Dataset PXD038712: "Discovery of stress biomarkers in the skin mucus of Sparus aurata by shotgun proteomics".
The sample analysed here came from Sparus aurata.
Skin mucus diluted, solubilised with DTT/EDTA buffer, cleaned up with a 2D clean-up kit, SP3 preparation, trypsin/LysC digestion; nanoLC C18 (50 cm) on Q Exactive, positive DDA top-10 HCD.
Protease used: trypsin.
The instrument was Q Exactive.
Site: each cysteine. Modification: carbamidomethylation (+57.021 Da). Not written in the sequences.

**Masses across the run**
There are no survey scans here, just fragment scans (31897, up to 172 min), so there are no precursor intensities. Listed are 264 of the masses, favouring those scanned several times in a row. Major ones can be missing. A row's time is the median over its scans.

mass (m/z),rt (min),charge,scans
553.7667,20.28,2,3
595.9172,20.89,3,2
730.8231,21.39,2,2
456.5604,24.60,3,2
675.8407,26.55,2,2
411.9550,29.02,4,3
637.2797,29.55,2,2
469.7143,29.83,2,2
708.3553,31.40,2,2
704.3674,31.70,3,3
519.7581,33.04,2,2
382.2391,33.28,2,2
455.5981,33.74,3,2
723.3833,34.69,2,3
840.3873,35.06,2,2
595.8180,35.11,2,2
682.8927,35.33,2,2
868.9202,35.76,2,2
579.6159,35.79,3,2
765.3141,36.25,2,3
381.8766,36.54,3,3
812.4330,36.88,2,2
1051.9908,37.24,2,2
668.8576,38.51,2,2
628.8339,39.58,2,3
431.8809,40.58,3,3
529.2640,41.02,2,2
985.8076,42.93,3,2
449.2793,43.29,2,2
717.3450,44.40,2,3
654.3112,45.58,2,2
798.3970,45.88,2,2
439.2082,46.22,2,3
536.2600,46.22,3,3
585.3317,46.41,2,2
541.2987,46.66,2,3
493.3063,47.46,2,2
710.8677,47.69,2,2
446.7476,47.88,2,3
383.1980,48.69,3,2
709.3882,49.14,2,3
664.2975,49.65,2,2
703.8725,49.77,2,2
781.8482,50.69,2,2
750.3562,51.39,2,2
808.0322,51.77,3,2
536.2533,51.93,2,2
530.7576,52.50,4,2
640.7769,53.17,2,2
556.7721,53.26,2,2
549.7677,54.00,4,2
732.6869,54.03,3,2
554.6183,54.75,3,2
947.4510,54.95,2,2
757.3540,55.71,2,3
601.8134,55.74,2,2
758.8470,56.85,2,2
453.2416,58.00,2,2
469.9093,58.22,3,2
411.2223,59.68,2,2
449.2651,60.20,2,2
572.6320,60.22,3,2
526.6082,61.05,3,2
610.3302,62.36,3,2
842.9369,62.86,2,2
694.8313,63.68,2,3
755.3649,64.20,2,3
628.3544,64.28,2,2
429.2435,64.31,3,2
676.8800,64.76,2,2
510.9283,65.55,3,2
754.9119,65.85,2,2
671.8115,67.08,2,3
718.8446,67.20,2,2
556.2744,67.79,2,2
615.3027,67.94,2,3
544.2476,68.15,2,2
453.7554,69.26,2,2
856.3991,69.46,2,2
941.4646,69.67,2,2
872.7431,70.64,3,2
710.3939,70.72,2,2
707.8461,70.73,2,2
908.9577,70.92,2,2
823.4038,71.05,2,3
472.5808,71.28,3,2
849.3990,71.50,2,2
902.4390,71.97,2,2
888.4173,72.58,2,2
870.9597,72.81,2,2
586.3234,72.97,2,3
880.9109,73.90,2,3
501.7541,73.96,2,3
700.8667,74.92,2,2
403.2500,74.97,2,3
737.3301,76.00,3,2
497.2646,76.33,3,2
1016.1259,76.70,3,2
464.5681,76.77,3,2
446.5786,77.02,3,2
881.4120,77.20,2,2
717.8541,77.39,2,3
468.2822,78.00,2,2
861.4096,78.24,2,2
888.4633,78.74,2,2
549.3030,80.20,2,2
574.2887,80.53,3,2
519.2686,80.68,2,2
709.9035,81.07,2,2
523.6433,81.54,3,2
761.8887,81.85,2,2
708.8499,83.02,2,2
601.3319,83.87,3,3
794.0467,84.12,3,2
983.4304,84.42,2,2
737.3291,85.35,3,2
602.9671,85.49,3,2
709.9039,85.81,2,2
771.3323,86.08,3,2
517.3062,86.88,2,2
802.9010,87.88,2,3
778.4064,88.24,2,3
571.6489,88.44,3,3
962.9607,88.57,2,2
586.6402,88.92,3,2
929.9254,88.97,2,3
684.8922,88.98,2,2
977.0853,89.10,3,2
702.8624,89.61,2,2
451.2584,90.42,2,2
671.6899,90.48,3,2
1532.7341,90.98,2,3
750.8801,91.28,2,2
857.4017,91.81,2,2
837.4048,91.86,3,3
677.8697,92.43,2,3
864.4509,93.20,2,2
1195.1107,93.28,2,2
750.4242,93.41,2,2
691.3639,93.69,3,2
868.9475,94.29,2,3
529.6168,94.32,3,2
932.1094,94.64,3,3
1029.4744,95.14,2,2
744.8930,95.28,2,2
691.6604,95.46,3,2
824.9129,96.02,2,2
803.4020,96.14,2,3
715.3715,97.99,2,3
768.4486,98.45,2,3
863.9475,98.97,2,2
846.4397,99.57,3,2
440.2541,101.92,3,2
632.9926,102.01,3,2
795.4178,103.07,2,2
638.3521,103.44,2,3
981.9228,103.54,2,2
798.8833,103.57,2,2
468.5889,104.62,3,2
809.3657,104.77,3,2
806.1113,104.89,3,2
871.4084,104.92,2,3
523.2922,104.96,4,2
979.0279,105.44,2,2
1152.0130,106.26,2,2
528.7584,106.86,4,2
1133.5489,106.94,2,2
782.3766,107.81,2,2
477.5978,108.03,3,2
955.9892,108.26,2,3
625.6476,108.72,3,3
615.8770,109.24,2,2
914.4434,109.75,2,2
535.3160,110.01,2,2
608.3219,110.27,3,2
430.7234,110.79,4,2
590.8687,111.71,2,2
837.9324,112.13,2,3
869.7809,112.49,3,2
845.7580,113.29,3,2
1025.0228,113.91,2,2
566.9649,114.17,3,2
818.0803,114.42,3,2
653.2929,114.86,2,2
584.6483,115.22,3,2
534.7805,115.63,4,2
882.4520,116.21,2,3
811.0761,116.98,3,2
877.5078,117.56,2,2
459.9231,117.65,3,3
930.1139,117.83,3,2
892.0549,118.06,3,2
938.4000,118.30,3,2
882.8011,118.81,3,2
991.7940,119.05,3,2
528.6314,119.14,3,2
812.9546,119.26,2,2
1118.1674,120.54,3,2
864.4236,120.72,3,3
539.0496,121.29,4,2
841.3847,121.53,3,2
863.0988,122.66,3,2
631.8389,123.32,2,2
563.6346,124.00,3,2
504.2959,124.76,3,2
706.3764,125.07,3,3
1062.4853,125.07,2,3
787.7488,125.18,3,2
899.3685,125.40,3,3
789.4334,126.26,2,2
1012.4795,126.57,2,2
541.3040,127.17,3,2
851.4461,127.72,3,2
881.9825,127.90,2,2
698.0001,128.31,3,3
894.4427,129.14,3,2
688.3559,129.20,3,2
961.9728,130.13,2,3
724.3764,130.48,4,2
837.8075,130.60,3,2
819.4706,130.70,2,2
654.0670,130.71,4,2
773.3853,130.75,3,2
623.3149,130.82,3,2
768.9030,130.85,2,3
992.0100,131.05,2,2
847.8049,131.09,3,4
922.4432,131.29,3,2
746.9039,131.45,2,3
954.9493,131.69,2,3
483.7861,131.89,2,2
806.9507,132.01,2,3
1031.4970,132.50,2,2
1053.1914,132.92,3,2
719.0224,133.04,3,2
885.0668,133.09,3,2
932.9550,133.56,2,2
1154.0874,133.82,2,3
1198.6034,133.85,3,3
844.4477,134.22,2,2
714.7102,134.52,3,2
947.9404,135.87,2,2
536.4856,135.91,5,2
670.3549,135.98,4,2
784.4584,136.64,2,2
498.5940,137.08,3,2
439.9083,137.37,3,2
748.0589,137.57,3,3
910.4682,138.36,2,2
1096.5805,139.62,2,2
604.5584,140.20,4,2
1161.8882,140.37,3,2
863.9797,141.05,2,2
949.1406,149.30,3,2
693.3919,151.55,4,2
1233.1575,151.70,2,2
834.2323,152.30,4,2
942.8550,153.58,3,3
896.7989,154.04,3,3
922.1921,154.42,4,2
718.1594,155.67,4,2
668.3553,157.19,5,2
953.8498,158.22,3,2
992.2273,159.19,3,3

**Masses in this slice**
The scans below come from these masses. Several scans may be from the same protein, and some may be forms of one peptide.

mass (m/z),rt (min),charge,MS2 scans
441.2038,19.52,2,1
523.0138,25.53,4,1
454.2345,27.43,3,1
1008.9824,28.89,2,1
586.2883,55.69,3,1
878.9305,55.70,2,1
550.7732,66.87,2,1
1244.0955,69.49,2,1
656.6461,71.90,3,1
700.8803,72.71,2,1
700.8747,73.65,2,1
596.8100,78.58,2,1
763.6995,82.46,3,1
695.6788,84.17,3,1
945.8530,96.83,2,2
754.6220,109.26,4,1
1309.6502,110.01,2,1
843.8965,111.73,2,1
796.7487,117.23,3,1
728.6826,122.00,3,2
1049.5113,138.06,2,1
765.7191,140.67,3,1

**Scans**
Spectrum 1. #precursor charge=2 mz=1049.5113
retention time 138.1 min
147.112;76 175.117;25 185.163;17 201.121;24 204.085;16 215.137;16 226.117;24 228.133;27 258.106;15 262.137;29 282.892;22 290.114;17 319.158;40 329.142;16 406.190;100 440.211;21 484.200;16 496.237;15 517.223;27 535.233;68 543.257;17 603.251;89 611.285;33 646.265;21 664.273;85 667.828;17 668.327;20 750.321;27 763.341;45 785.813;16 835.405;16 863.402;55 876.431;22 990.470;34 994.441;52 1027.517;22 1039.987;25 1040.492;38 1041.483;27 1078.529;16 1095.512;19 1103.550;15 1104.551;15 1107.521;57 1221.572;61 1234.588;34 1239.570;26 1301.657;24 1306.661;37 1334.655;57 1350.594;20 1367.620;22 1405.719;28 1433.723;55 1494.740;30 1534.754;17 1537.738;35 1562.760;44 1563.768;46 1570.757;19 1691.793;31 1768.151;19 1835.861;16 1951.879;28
Fragment annotation:
147.112  y1 +K
262.137  y2 +D
319.158  y3 +G
406.190  y4 +S
535.233  y5 +E
664.273  y6 +E
763.341  y7 +V
876.431  y8 +L
990.470  y9 +N
1103.550  y10 +L
1234.588  y11 +M
1494.740  y13 +FI
603.251  b5
750.321  b6 +F
863.402  b7 +I
994.441  b8 +M
1107.521  b9 +L
1221.572  b10 +N
611.285  b10^2
1334.655  b11 +L
667.828  b11^2
1433.723  b12 +V
1562.760  b13 +E
1691.793  b14 +E
1835.861  b16 +SG
517.223  y5-18
646.265  y6-18
835.405  a7
1306.661  a11
1405.719  a12
1039.987  parent-18^2
1040.492  parent-17^2
228.133  int(LN)
668.327  b11^2 isotope
1104.551  y10 isotope
1563.768  b13 isotope
Putative peptide: MAREDFIMLNLVEESGDK selected as M+1
Match probability: 0.90
Source protein: Anterior gradient 1 (agr1, A0A671VTW1)

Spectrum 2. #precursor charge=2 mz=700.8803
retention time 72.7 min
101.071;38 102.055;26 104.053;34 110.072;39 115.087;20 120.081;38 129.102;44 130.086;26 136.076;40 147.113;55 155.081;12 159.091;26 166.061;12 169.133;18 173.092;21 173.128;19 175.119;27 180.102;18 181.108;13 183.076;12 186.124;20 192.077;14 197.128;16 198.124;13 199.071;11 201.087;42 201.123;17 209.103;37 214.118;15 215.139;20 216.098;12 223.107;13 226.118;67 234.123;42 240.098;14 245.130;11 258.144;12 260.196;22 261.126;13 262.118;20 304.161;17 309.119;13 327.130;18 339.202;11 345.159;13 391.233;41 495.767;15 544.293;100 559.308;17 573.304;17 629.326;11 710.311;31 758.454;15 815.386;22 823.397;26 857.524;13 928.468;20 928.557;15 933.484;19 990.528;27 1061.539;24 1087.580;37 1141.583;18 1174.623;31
Fragment annotation:
147.113  y1 +K
990.528  y9
495.767  y9^2
1087.580  y10 +P
544.293  y10^2
201.087  b2 +EA
129.102  y1-18
130.086  y1-17
258.144  y2-17
183.076  b2-18
102.055  a1
173.092  a2
101.071  imm Q
104.053  imm M
Putative peptide: EALPPTVIMSSQK
Match probability: 0.90
Source protein: NADH dehydrogenase [ubiquinone] 1 alpha subcomplex subunit 7 (NDUFA7, A0A671UP13)

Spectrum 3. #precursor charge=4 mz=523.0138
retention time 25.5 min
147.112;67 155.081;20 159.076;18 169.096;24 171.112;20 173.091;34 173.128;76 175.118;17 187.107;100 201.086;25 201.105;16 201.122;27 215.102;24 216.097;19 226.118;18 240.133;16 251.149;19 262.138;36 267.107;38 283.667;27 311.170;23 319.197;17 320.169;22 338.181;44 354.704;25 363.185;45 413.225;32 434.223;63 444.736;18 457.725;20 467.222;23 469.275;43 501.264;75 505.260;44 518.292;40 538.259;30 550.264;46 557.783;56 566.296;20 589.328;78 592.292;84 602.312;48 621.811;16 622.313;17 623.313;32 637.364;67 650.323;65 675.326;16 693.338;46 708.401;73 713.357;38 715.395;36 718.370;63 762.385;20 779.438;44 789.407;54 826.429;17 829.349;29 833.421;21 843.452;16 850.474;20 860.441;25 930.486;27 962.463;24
Fragment annotation:
147.112  y1 +K
262.138  y2 +D
363.185  y3 +T
434.223  y4 +A
505.260  y5 +A
592.292  y6 +S
693.338  y7 +T
201.122  b2 +SI
338.181  b3 +H
467.222  b4 +E
538.259  b5 +A
444.736  b8^2 +PRP
557.783  b10^2 +PE
621.811  b11^2 +Q
650.323  b12^2 +G
173.091  y3-18^2
675.326  y7-18
320.169  b3-18
173.128  a2
622.313  b11^2 isotope
Putative peptide: SIHEAPRPPEQGPTSAATDK
Match probability: 0.99
Source protein: Taxilin gamma (txlng, A0A671UKP5)

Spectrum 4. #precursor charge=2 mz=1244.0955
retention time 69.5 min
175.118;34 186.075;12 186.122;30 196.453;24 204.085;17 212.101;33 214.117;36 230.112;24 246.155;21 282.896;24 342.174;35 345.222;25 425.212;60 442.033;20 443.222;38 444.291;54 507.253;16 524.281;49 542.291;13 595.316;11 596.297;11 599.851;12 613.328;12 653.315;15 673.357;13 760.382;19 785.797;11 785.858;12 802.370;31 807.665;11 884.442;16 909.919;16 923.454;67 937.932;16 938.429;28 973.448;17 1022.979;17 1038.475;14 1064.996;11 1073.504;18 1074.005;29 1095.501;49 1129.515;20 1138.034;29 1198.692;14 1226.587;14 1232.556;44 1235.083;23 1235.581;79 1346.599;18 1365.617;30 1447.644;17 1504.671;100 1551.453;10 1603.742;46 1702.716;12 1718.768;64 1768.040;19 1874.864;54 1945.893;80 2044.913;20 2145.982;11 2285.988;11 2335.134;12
Fragment annotation:
175.118  y1 +R
246.155  y2 +A
345.222  y3 +V
444.291  y4 +V
673.357  y6 +ND
760.382  y7 +S
923.454  y8 +Y
1038.475  y9 +D
1095.501  y10 +G
1232.556  y11 +H
1346.599  y12 +N
1447.644  y13 +T
1504.671  y14 +G
1603.742  y15 +V
802.370  y15^2
1718.768  y16 +D
1874.864  y18 +GV
937.932  y18^2
1945.893  y19 +A
973.448  y19^2
1022.979  y20^2 +V
2145.982  y21 +T
1073.504  y21^2
214.117  b2 +NV
342.174  b3 +Q
443.222  b4 +T
542.291  b5 +V
613.328  b6 +A
884.442  b9 +GVD
1064.996  y21-17^2
425.212  b4-18
524.281  b5-18
595.316  b6-18
596.297  b6-17
653.315  b7-17
186.122  a2
1235.083  parent-18^2
1235.581  parent-17^2
212.101  int(QT-18)
230.112  int(QT)
938.429  y18^2 isotope
1074.005  y21^2 isotope
Putative peptide: NVQTVAGVDVGTNHGDYSNDVVAR
Match probability: 0.99
Source protein: Lysozyme g (lys, B2RFG5)

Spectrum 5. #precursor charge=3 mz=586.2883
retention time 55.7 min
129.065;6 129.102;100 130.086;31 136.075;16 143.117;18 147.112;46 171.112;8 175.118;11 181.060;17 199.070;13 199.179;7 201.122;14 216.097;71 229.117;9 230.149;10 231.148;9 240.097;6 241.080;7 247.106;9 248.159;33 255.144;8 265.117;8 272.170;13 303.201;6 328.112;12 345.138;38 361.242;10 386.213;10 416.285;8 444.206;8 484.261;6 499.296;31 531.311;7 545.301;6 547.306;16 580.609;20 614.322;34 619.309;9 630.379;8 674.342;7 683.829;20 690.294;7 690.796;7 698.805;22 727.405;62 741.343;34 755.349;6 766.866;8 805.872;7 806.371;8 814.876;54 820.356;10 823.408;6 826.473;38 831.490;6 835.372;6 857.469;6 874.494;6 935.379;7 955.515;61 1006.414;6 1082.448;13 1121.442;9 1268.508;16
Fragment annotation:
147.112  y1 +K
248.159  y2 +T
361.242  y3 +L
547.306  y5 +GE
619.309  y11^2
683.829  y12^2 +E
741.343  y13^2 +D
814.876  y14^2 +F
698.805  b12^2
755.349  b13^2 +L
805.872  b14^2 +T
129.102  y1-18
130.086  y1-17
230.149  y2-18
806.371  y14-17^2
690.294  b12-17^2
580.609  parent-17^3
690.796  b12-17^2 isotope
Putative peptide: KFDEGRNTFDGELTK
Match probability: 0.99
Source protein: Protein disulfide-isomerase (P4HB, A0A671TLY7)
Apparently also in the isolation window: SQEVLDINPR (2+), giving y1 175.118, b2 216.097, y2 272.170, b3 345.138, y3 386.213, b4 444.206, y4 499.296, y5 614.322, y6 727.405, y7 826.473, y8 955.515

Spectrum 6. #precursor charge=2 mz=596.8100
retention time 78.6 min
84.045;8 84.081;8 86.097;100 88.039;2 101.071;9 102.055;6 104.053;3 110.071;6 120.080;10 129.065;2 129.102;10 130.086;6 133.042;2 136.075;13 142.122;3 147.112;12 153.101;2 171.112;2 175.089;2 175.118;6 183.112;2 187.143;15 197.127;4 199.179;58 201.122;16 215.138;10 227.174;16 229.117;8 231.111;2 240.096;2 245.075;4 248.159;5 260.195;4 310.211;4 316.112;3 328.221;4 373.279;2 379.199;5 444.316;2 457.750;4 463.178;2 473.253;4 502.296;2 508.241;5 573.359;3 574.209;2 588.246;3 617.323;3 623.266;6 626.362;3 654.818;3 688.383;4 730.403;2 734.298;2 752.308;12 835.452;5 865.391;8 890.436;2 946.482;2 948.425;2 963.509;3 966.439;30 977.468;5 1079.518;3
Fragment annotation:
147.112  y1 +K
248.159  y2 +T
379.199  y3 +M
508.241  y4 +E
623.266  y5 +D
752.308  y6 +E
865.391  y7 +L
966.439  y8 +T
1079.518  y9 +I
227.174  b2 +LI
328.221  b3 +T
129.102  y1-18
130.086  y1-17
734.298  y6-18
948.425  y8-18
310.211  b3-18
199.179  a2
187.143  int(IT-28)
197.127  int(IT-18)
215.138  int(IT)
245.075  int(ED)
84.045  imm E-18
84.081  imm K-17
86.097  imm L/I
88.039  imm D
102.055  imm E
104.053  imm M
Putative peptide: LITLEDEMTK
Match probability: 0.99
Source protein: Protein disulfide-isomerase (P4HB, A0A671TLY7)

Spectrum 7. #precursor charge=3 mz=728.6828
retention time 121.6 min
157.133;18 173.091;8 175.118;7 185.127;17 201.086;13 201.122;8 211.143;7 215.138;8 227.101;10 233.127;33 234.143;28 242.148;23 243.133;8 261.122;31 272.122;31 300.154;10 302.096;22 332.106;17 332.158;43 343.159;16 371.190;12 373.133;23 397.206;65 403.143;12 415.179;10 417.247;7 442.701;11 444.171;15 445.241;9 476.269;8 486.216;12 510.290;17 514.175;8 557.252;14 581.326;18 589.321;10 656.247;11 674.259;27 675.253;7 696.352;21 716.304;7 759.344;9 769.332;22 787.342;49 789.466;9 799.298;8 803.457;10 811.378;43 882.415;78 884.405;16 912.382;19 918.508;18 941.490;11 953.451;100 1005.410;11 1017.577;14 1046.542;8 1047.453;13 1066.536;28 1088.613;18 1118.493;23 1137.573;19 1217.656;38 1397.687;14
Fragment annotation:
234.143  y2 +SK
397.206  y3 +Y
510.290  y4 +I
581.326  y5 +A
696.352  y6 +D
811.378  y7 +D
882.415  y8 +A
953.451  y9 +A
1066.536  y10 +I
1137.573  y11 +A
1397.687  y13 +PY
272.122  b3 +AAE
343.159  b4 +A
674.259  b7 +TDD
787.342  b8 +I
1047.453  b10 +PY
1118.493  b11 +A
656.247  b7-18
769.332  b8-18
759.344  a8
157.133  int(AI-28)
173.091  int(AT)
185.127  int(AI)
201.086  int(AE)
211.143  int(IP)
233.127  int(PY-28)
261.122  int(PY)
300.154  int(DAI)
302.096  int(ADD)
332.106  int(TDD)
332.158  int(PYA)
371.190  int(IAAD)
373.133  int(AADD)
403.143  int(ATDD)
415.179  int(DDAI)
445.241  int(IPYA)
Putative peptide: AAEATDDIPYAIAADDAIYSK
Match probability: 0.99
Source protein: Protein disulfide-isomerase (P4HB, A0A671TLY7)

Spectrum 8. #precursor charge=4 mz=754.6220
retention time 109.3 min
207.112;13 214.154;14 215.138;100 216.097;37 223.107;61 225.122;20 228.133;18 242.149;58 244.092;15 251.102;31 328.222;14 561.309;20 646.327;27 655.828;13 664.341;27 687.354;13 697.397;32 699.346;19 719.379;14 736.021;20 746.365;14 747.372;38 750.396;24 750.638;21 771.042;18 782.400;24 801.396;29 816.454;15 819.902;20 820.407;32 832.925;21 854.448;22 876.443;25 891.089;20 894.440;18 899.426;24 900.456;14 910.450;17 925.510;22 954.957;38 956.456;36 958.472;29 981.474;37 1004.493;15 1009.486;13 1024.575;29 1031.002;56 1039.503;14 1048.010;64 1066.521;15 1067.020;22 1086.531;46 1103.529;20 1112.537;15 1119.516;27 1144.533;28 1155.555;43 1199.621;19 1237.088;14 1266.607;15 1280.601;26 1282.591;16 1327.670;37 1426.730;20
Fragment annotation:
664.341  y5
801.396  y6 +H
900.456  y7 +V
1086.531  y9 +GE
1199.621  y10 +I
1327.670  y11 +Q
1426.730  y12 +V
782.400  y13^2 +H
832.925  y14^2 +T
954.957  y16^2 +DE
1004.493  y17^2 +V
1048.010  y18^2 +S
1155.555  y20^2 +SQ
1237.088  y21^2 +Y
1280.601  y22^2 +S
215.138  b2 +TI
328.222  b3 +I
646.327  y5-18
655.828  y11-17^2
1039.503  y18-17^2
1103.529  y19-17^2
Putative peptide: TIIQSYSQSVDETHVQIGEVHNEFVR
Match probability: 0.99
Source protein: F-BAR domain only protein 2 (FCHO2, A0A671W295)

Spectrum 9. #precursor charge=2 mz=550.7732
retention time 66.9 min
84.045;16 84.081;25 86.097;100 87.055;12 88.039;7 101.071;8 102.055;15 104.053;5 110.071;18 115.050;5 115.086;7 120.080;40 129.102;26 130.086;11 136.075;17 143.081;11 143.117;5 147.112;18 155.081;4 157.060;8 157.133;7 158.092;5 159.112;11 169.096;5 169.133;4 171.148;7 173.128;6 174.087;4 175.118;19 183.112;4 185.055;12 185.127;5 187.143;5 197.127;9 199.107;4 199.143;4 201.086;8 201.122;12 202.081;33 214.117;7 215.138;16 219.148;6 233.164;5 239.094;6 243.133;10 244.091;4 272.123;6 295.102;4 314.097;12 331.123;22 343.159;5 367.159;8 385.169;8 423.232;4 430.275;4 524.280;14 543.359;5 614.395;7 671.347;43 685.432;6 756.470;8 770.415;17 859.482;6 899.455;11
Fragment annotation:
175.118  y1 +R
423.232  y3 +TF
524.280  y4 +T
671.347  y5 +F
770.415  y6 +V
899.455  y7 +E
202.081  b2 +SN
331.123  b3 +E
158.092  y1-17
185.055  b2-17
314.097  b3-17
174.087  a2
343.159  int(NEV)
84.045  imm E-18
87.055  imm N
102.055  imm E
120.080  imm F
Putative peptide: SNEVFTTFR
Match probability: 0.99
Source protein: Taxilin gamma (txlng, A0A671UKP5)

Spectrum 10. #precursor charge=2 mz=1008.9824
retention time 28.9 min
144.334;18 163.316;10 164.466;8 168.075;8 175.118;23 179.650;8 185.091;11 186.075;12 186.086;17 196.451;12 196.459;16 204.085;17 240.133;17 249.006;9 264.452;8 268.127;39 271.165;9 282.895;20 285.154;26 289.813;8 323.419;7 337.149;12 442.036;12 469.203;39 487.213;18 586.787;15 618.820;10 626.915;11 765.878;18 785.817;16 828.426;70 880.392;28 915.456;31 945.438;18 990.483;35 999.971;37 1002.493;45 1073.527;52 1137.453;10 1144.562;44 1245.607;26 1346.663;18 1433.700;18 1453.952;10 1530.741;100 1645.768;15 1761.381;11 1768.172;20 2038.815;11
Fragment annotation:
175.118  y1 +R
828.426  y8
915.456  y9 +S
1002.493  y10 +S
1073.527  y11 +A
1144.562  y12 +A
1245.607  y13 +T
1346.663  y14 +T
1433.700  y15 +S
1530.741  y16 +P
765.878  y16^2
1645.768  y17 +D
186.086  b2 +QG
285.154  b3 +V
487.213  b5 +SD
168.075  b2-18
268.127  b3-17
469.203  b5-18
999.971  parent-18^2
185.091  int(PS)
Putative peptide: QGVSDPSTTAASSPSAQAAQR
Match probability: 0.99
Source protein: Rho GTPase activating protein 4a (ARHGAP4, A0A671XW80)

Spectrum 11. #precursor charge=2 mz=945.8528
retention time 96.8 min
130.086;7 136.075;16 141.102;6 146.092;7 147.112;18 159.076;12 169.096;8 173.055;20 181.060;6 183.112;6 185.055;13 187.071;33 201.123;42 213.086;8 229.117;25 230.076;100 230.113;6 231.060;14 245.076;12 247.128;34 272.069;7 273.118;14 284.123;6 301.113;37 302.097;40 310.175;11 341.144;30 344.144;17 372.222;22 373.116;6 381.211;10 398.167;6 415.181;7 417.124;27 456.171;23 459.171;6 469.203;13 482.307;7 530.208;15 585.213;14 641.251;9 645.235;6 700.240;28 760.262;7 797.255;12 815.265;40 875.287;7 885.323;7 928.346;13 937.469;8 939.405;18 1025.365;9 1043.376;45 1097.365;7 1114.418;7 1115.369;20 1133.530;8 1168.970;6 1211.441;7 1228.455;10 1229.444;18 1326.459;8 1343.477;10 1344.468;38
Fragment annotation:
247.128  y2 +LD
173.055  b2 +DG
230.076  b3 +G
301.113  b4 +A
398.167  b5 +P
469.203  b6 +A
641.251  b8 +GD
885.323  b10 +DE
1115.369  b12 +DD
1228.455  b13 +L
1343.477  b14 +D
229.117  y2-18
344.144  y3-18
459.171  y4-18
530.208  y5-18
645.235  y6-18
1097.365  b12-18
273.118  a4
302.097  int(DAD)
341.144  int(PAGD)
415.181  int(DLDA)
417.124  int(GDDE)
456.171  int(PAGDD)
585.213  int(PAGDDE)
Putative peptide: DGGAPAGDDEDDLDADDLD
Match probability: 0.99
Source protein: Protein disulfide-isomerase (P4HB, A0A671TLY7)

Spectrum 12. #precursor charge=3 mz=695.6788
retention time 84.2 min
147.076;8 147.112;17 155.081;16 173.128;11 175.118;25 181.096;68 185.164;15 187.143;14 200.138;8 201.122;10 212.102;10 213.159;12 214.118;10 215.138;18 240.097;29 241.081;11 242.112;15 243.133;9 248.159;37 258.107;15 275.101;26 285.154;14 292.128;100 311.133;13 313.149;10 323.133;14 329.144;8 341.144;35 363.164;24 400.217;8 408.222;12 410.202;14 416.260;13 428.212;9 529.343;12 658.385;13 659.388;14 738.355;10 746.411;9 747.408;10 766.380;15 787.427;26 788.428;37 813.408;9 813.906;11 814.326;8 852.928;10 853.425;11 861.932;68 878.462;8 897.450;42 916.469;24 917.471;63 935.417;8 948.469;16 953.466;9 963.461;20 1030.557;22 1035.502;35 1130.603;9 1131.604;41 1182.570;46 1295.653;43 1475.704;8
Fragment annotation:
147.112  y1 +K
248.159  y2 +T
948.469  y8
1035.502  y9 +S
1182.570  y10 +F
1295.653  y11 +L
813.408  y15^2
897.450  y17^2 +AP
292.128  b2 +YQ
363.164  b3 +A
275.101  b2-17
242.112  int(PGS)
313.149  int(APGS)
329.144  int(PGSS)
428.212  int(PGSSV)
813.906  y15^2 isotope
Putative peptide: YQAPGSSVLFSSNLRDDTK
Match probability: 0.99
Source protein: Family with sequence similarity 83 member Hb (fam83hb, A0A671UF93)

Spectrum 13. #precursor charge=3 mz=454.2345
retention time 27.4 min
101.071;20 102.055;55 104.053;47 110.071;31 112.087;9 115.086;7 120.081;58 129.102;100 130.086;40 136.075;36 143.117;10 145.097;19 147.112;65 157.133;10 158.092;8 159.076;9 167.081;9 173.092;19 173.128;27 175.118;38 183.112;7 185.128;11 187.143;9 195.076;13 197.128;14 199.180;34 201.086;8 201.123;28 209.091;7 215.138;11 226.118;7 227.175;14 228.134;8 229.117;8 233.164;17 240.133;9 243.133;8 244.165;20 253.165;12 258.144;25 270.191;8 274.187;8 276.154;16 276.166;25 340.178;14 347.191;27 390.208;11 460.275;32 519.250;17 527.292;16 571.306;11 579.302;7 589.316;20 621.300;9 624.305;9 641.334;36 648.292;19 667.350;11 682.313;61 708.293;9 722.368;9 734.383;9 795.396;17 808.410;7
Fragment annotation:
147.112  y1 +K
276.154  y2 +E
347.191  y3 +A
460.275  y4 +L
589.316  y5 +E
624.305  y10^2
270.191  b2 +LR
527.292  b4 +QE
641.334  b5 +N
129.102  y1-18
130.086  y1-17
258.144  y2-18
571.306  y5-18
253.165  b2-17
101.071  imm Q
102.055  imm E
104.053  imm M
112.087  imm R-17
Putative peptide: LRQENMELAEK
Match probability: 0.99
Source protein: Taxilin gamma (txlng, A0A671UKP5)

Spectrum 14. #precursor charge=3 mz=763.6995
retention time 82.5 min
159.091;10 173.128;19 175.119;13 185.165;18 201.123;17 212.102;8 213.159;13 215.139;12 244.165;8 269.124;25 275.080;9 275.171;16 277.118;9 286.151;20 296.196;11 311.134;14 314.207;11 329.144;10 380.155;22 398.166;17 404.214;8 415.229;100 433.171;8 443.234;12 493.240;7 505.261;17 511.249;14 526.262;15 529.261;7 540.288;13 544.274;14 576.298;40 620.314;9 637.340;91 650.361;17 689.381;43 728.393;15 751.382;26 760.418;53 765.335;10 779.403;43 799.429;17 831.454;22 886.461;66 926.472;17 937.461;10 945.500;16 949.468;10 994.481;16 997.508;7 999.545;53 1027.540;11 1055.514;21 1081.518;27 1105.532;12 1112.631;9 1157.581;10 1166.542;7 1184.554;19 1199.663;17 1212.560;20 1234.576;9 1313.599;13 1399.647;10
Fragment annotation:
275.171  y3 +GAK
404.214  y4 +E
505.261  y5 +T
576.298  y6 +A
689.381  y7 +I
760.418  y8 +A
831.454  y9 +A
945.500  y10 +N
1105.532  y11 +C
1234.576  y12 +E
286.151  b2 +ER
650.361  b6
779.403  b7 +E
926.472  b8 +F
1055.514  b9 +E
1184.554  b10 +E
765.335  b13^2 +CNA
201.123  y2-17
269.124  b2-17
212.102  b4-17^2
1166.542  b10-18
Putative peptide: ERPGPIEFEECNAAIATEGAK
Match probability: 0.99
Source protein: F-BAR domain only protein 2 (FCHO2, A0A671W295)

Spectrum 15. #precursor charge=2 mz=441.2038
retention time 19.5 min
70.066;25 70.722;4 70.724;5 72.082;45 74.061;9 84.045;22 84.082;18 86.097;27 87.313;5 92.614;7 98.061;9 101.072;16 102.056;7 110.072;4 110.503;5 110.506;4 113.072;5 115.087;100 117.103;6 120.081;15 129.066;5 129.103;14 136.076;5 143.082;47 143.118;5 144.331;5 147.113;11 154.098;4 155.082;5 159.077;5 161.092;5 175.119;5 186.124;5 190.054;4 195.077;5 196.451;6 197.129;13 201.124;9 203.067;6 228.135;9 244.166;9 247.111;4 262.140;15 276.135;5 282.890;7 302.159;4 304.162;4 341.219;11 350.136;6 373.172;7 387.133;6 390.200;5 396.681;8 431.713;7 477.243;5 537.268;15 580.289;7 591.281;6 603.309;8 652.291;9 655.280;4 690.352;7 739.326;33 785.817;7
Fragment annotation:
147.113  y1 +K
262.140  y2 +D
390.200  y3 +Q
537.268  y4 +F
652.291  y5 +D
739.326  y6 +S
143.082  b2 +AA
129.103  y1-18
373.172  y3-17
396.681  y7-18^2
115.087  a2
350.136  int(SDF)
84.045  imm Q-17
84.082  imm K-17
101.072  imm Q
120.081  imm F
Putative peptide: AASDFQDK
Match probability: 0.99
Source protein: Protein disulfide-isomerase (P4HB, A0A671TLY7)

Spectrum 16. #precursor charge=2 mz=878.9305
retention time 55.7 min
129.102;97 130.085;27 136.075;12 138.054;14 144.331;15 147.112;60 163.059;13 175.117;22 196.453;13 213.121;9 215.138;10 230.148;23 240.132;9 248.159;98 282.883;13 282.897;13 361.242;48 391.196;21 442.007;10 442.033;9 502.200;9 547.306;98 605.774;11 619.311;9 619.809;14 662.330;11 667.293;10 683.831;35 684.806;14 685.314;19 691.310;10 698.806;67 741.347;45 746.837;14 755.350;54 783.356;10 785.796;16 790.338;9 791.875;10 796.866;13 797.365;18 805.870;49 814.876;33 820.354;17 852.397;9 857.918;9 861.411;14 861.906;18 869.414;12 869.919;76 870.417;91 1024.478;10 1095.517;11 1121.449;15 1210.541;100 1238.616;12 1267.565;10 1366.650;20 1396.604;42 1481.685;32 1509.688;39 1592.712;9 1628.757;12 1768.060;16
The same neutral mass as scan 5, at another charge and at about the same time. Recurring here: that scan's y1, y2, y3, y5, y11^2, y12^2, y13^2 and y14^2.
Fragment annotation:
147.112  y1 +K
248.159  y2 +T
361.242  y3 +L
547.306  y5 +GE
662.330  y6 +D
619.311  y11^2
1366.650  y12 +E
683.831  y12^2
1481.685  y13 +D
741.347  y13^2
1628.757  y14 +F
814.876  y14^2
391.196  b3 +KFD
1095.517  b9
1210.541  b10 +D
605.774  b10^2
1267.565  b11 +G
1396.604  b12 +E
698.806  b12^2
1509.688  b13 +L
755.350  b13^2
805.870  b14^2 +T
129.102  y1-18
130.085  y1-17
230.148  y2-18
746.837  b13-17^2
1592.712  b14-18
796.866  b14-18^2
797.365  b14-17^2
869.919  parent-18^2
870.417  parent-17^2
215.138  int(LT)
Putative peptide: KFDEGRNTFDGELTK
Match probability: 0.99
Source protein: Protein disulfide-isomerase (P4HB, A0A671TLY7)

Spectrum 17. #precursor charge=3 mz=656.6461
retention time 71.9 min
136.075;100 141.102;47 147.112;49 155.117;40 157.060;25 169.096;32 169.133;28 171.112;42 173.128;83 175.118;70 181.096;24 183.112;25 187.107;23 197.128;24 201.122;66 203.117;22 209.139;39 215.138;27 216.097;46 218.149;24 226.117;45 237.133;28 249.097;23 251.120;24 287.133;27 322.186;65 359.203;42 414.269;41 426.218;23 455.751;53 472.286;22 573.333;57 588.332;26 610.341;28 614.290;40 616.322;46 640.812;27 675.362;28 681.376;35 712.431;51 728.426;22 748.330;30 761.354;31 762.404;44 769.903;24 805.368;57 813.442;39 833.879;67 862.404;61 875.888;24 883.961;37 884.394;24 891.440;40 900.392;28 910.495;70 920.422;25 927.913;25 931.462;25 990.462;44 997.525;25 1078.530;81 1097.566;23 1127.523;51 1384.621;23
Fragment annotation:
175.118  y1 +R
322.186  y2 +F
226.117  y3^2 +E
614.290  y4 +Y
761.354  y5 +F
862.404  y6 +T
990.462  y7 +Q
1127.523  y8 +H
1384.621  y10 +QE
805.368  y12^2 +PQ
833.879  y13^2 +G
884.394  y14^2 +T
927.913  y15^2 +S
201.122  b2 +LS
748.330  y11-17^2
875.888  y14-17^2
183.112  b2-18
173.128  a2
136.075  imm Y
Putative peptide: LSTGPQQEHQTFYEFR
Match probability: 0.99
Source protein: Nipsnap homolog 3A (C. elegans) (NIPSNAP3B, A0A671TW62)

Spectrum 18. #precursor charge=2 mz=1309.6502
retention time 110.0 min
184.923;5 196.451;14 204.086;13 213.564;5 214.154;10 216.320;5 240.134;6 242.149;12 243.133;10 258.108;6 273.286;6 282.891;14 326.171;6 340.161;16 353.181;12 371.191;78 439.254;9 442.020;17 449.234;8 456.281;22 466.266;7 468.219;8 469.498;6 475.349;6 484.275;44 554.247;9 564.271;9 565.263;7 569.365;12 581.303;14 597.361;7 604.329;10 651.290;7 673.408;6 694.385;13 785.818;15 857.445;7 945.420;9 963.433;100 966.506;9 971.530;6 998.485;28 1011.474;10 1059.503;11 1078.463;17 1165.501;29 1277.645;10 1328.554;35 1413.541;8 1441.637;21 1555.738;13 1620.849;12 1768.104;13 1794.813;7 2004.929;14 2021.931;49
Fragment annotation:
449.234  y4
651.290  y6 +SD
963.433  y9 +PSQ
1078.463  y10 +D
1165.501  y11 +S
1328.554  y12 +Y
1441.637  y13 +L
2021.931  y18
1011.474  y18^2
243.133  b2 +LE
371.191  b3 +Q
484.275  b4 +I
597.361  b5 +L
945.420  y9-18
1059.503  y19-17^2
353.181  b3-18
466.266  b4-18
456.281  a4
569.365  a5
214.154  int(QI-28)
242.149  int(QI)
258.108  int(EQ)
340.161  int(PNQ)
468.219  int(PNQQ)
581.303  int(PNQQL)
694.385  int(PNQQLL)
Putative peptide: LEQILPNQQLLYSDPSQSDSNTK
Match probability: 0.99
Source protein: F-BAR domain only protein 2 (FCHO2, A0A671W295)

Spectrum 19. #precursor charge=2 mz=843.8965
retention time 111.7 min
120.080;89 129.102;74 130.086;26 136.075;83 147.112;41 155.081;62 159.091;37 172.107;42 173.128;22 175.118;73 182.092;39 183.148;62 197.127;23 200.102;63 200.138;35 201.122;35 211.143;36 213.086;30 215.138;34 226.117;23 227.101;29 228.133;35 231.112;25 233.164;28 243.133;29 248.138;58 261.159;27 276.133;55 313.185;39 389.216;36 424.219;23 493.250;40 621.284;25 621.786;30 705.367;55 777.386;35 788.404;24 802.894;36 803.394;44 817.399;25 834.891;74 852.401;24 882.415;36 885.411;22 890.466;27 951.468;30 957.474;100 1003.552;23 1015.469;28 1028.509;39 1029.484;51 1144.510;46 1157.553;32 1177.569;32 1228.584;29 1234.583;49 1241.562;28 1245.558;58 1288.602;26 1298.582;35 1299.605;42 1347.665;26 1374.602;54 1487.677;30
Fragment annotation:
175.118  y1 +R
493.250  y4 +GFN
882.415  y7 +NFQ
1029.484  y8 +F
1144.510  y9 +D
1245.558  y10 +T
1374.602  y11 +E
1487.677  y12 +I
200.102  b2 +QA
313.185  b3 +I
182.092  b2-18
424.219  b4-18
172.107  a2
834.891  parent-18^2
120.080  imm F
Putative peptide: QAIETDFNFQGFNR
Match probability: 0.99
Source protein: Protein zer-1 homolog (ZER1, A0A671Y9J8)

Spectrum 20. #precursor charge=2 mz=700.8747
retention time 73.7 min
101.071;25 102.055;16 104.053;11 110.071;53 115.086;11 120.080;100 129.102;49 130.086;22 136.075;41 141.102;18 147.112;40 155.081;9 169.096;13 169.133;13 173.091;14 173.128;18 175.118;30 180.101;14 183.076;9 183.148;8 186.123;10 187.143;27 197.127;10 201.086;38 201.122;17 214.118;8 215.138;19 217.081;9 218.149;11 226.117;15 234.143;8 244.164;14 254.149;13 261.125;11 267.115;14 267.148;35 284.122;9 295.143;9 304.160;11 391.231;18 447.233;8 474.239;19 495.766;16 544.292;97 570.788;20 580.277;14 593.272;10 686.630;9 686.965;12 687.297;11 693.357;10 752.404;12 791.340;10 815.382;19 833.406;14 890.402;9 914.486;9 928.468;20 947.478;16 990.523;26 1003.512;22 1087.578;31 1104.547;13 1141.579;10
Same precursor as scan 2. Shared peaks include that scan's b2, y1, y9, y9^2, y10 and y10^2.
Fragment annotation:
147.112  y1 +K
580.277  y5
693.357  y6 +I
990.523  y9 +PTV
495.766  y9^2
1087.578  y10 +P
544.292  y10^2
201.086  b2 +EA
129.102  y1-18
130.086  y1-17
183.076  b2-18
102.055  a1
173.091  a2
101.071  imm Q
104.053  imm M
Putative peptide: EALPPTVIMSSQK
Match probability: 0.99
Source protein: NADH dehydrogenase [ubiquinone] 1 alpha subcomplex subunit 7 (NDUFA7, A0A671UP13)

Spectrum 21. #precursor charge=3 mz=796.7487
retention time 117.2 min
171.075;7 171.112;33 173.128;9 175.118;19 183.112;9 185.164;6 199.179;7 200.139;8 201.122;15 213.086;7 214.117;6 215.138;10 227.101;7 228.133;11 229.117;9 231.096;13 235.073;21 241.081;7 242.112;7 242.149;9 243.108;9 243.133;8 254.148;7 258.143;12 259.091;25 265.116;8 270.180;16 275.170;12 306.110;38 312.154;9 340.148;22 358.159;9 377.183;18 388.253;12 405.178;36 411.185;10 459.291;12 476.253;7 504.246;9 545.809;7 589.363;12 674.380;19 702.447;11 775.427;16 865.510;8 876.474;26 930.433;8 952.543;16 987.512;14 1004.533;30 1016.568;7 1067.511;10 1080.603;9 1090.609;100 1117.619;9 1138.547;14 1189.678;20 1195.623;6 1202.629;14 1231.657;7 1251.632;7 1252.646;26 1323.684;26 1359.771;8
Fragment annotation:
275.170  y2 +QK
388.253  y3 +L
459.291  y4 +A
674.380  y6 +SQ
775.427  y7 +T
876.474  y8 +T
1004.533  y9 +Q
1117.619  y10 +I
1231.657  y11 +N
259.091  b2 +EE
358.159  b3 +V
930.433  b9
258.143  y2-17
987.512  y9-17
241.081  b2-18
340.148  b3-18
411.185  b4-18
231.096  a2
Putative peptide: EEVASTLEAVQNIQTTSQALQK
Match probability: 0.99
Source protein: F-BAR domain only protein 2 (FCHO2, A0A671W295)
Apparently also in the isolation window: SM[+15.9949]AVVPPISLSTTFK (2+), giving b2 235.073, b3 306.110, b4 405.178, b5 504.246, y10 1090.609, y11 1189.678

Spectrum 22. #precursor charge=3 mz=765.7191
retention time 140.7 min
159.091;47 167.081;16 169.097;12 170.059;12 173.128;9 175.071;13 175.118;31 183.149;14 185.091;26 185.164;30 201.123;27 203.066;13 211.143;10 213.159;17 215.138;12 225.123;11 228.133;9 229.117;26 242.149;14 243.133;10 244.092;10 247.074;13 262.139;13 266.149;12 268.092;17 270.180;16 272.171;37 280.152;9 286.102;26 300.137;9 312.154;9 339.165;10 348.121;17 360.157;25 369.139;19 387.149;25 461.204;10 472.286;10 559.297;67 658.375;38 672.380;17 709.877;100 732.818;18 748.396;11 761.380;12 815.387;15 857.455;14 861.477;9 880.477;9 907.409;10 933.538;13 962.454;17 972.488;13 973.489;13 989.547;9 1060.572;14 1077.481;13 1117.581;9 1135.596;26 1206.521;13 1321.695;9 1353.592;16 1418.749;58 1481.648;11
Fragment annotation:
262.139  y2 +DK
658.375  y6
933.538  y8 +FK
1135.596  y10 +SD
1321.695  y12 +SV
1418.749  y13 +P
709.877  y13^2
880.477  y16^2 +DLL
203.066  b2 +DS
1117.581  y10-18
559.297  y10-18^2
286.102  b3-18
387.149  b4-18
175.071  a2
348.121  int(TMD)
360.157  int(MDL)
461.204  int(TMDL)
Putative peptide: DSTTMDLLPSVSDFKPSVLDK
Match probability: 0.90
Source protein: Family with sequence similarity 83 member Hb (fam83hb, A0A671UF93)

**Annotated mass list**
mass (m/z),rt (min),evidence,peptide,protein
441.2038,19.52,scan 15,AASDFQDK,P4HB
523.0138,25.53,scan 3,SIHEAPRPPEQGPTSAATDK,txlng
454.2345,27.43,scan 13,LRQENMELAEK,txlng
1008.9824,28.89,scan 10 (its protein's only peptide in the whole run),QGVSDPSTTAASSPSAQAAQR,ARHGAP4 (rests on one peptide)
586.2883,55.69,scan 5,KFDEGRNTFDGELTK,P4HB
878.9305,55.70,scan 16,KFDEGRNTFDGELTK,P4HB
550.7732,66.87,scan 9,SNEVFTTFR,txlng
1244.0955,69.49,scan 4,NVQTVAGVDVGTNHGDYSNDVVAR,lys
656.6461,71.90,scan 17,LSTGPQQEHQTFYEFR,NIPSNAP3B
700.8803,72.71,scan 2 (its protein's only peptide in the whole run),EALPPTVIMSSQK,NDUFA7 (rests on one peptide)
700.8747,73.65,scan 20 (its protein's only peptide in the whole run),EALPPTVIMSSQK,NDUFA7 (rests on one peptide)
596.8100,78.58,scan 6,LITLEDEMTK,P4HB
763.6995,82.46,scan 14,ERPGPIEFEECNAAIATEGAK,FCHO2
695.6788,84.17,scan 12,YQAPGSSVLFSSNLRDDTK,fam83hb
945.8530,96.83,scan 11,DGGAPAGDDEDDLDADDLD,P4HB
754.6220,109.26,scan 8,TIIQSYSQSVDETHVQIGEVHNEFVR,FCHO2
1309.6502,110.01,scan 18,LEQILPNQQLLYSDPSQSDSNTK,FCHO2
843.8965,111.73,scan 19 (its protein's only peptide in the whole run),QAIETDFNFQGFNR,ZER1 (rests on one peptide)
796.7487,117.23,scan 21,EEVASTLEAVQNIQTTSQALQK,FCHO2
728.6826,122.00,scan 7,AAEATDDIPYAIAADDAIYSK,P4HB
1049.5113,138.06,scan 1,MAREDFIMLNLVEESGDK selected as M+1,agr1
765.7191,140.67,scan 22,DSTTMDLLPSVSDFKPSVLDK,fam83hb

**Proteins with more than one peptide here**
- Scans 3, 9 and 13: 3 peptides of Taxilin gamma (txlng, A0A671UKP5). These scans cover residues 210-220, 316-324 and 466-485 of its 505 residues.
- Scans 5, 6, 7, 11, 15 and 16: 5 peptides of Protein disulfide-isomerase (P4HB, A0A671TLY7). These scans cover residues 173-193, 206-220, 262-269, 315-324 and 474-492 of its 513 residues.
- Scans 8, 14, 18 and 21: 4 peptides of F-BAR domain only protein 2 (FCHO2, A0A671W295). These scans cover residues 117-138, 215-240, 263-283 and 833-855 of its 1039 residues.
- Scans 12 and 22: 2 peptides of Family with sequence similarity 83 member Hb (fam83hb, A0A671UF93). These scans cover residues 641-661 and 1102-1120 of its 1202 residues.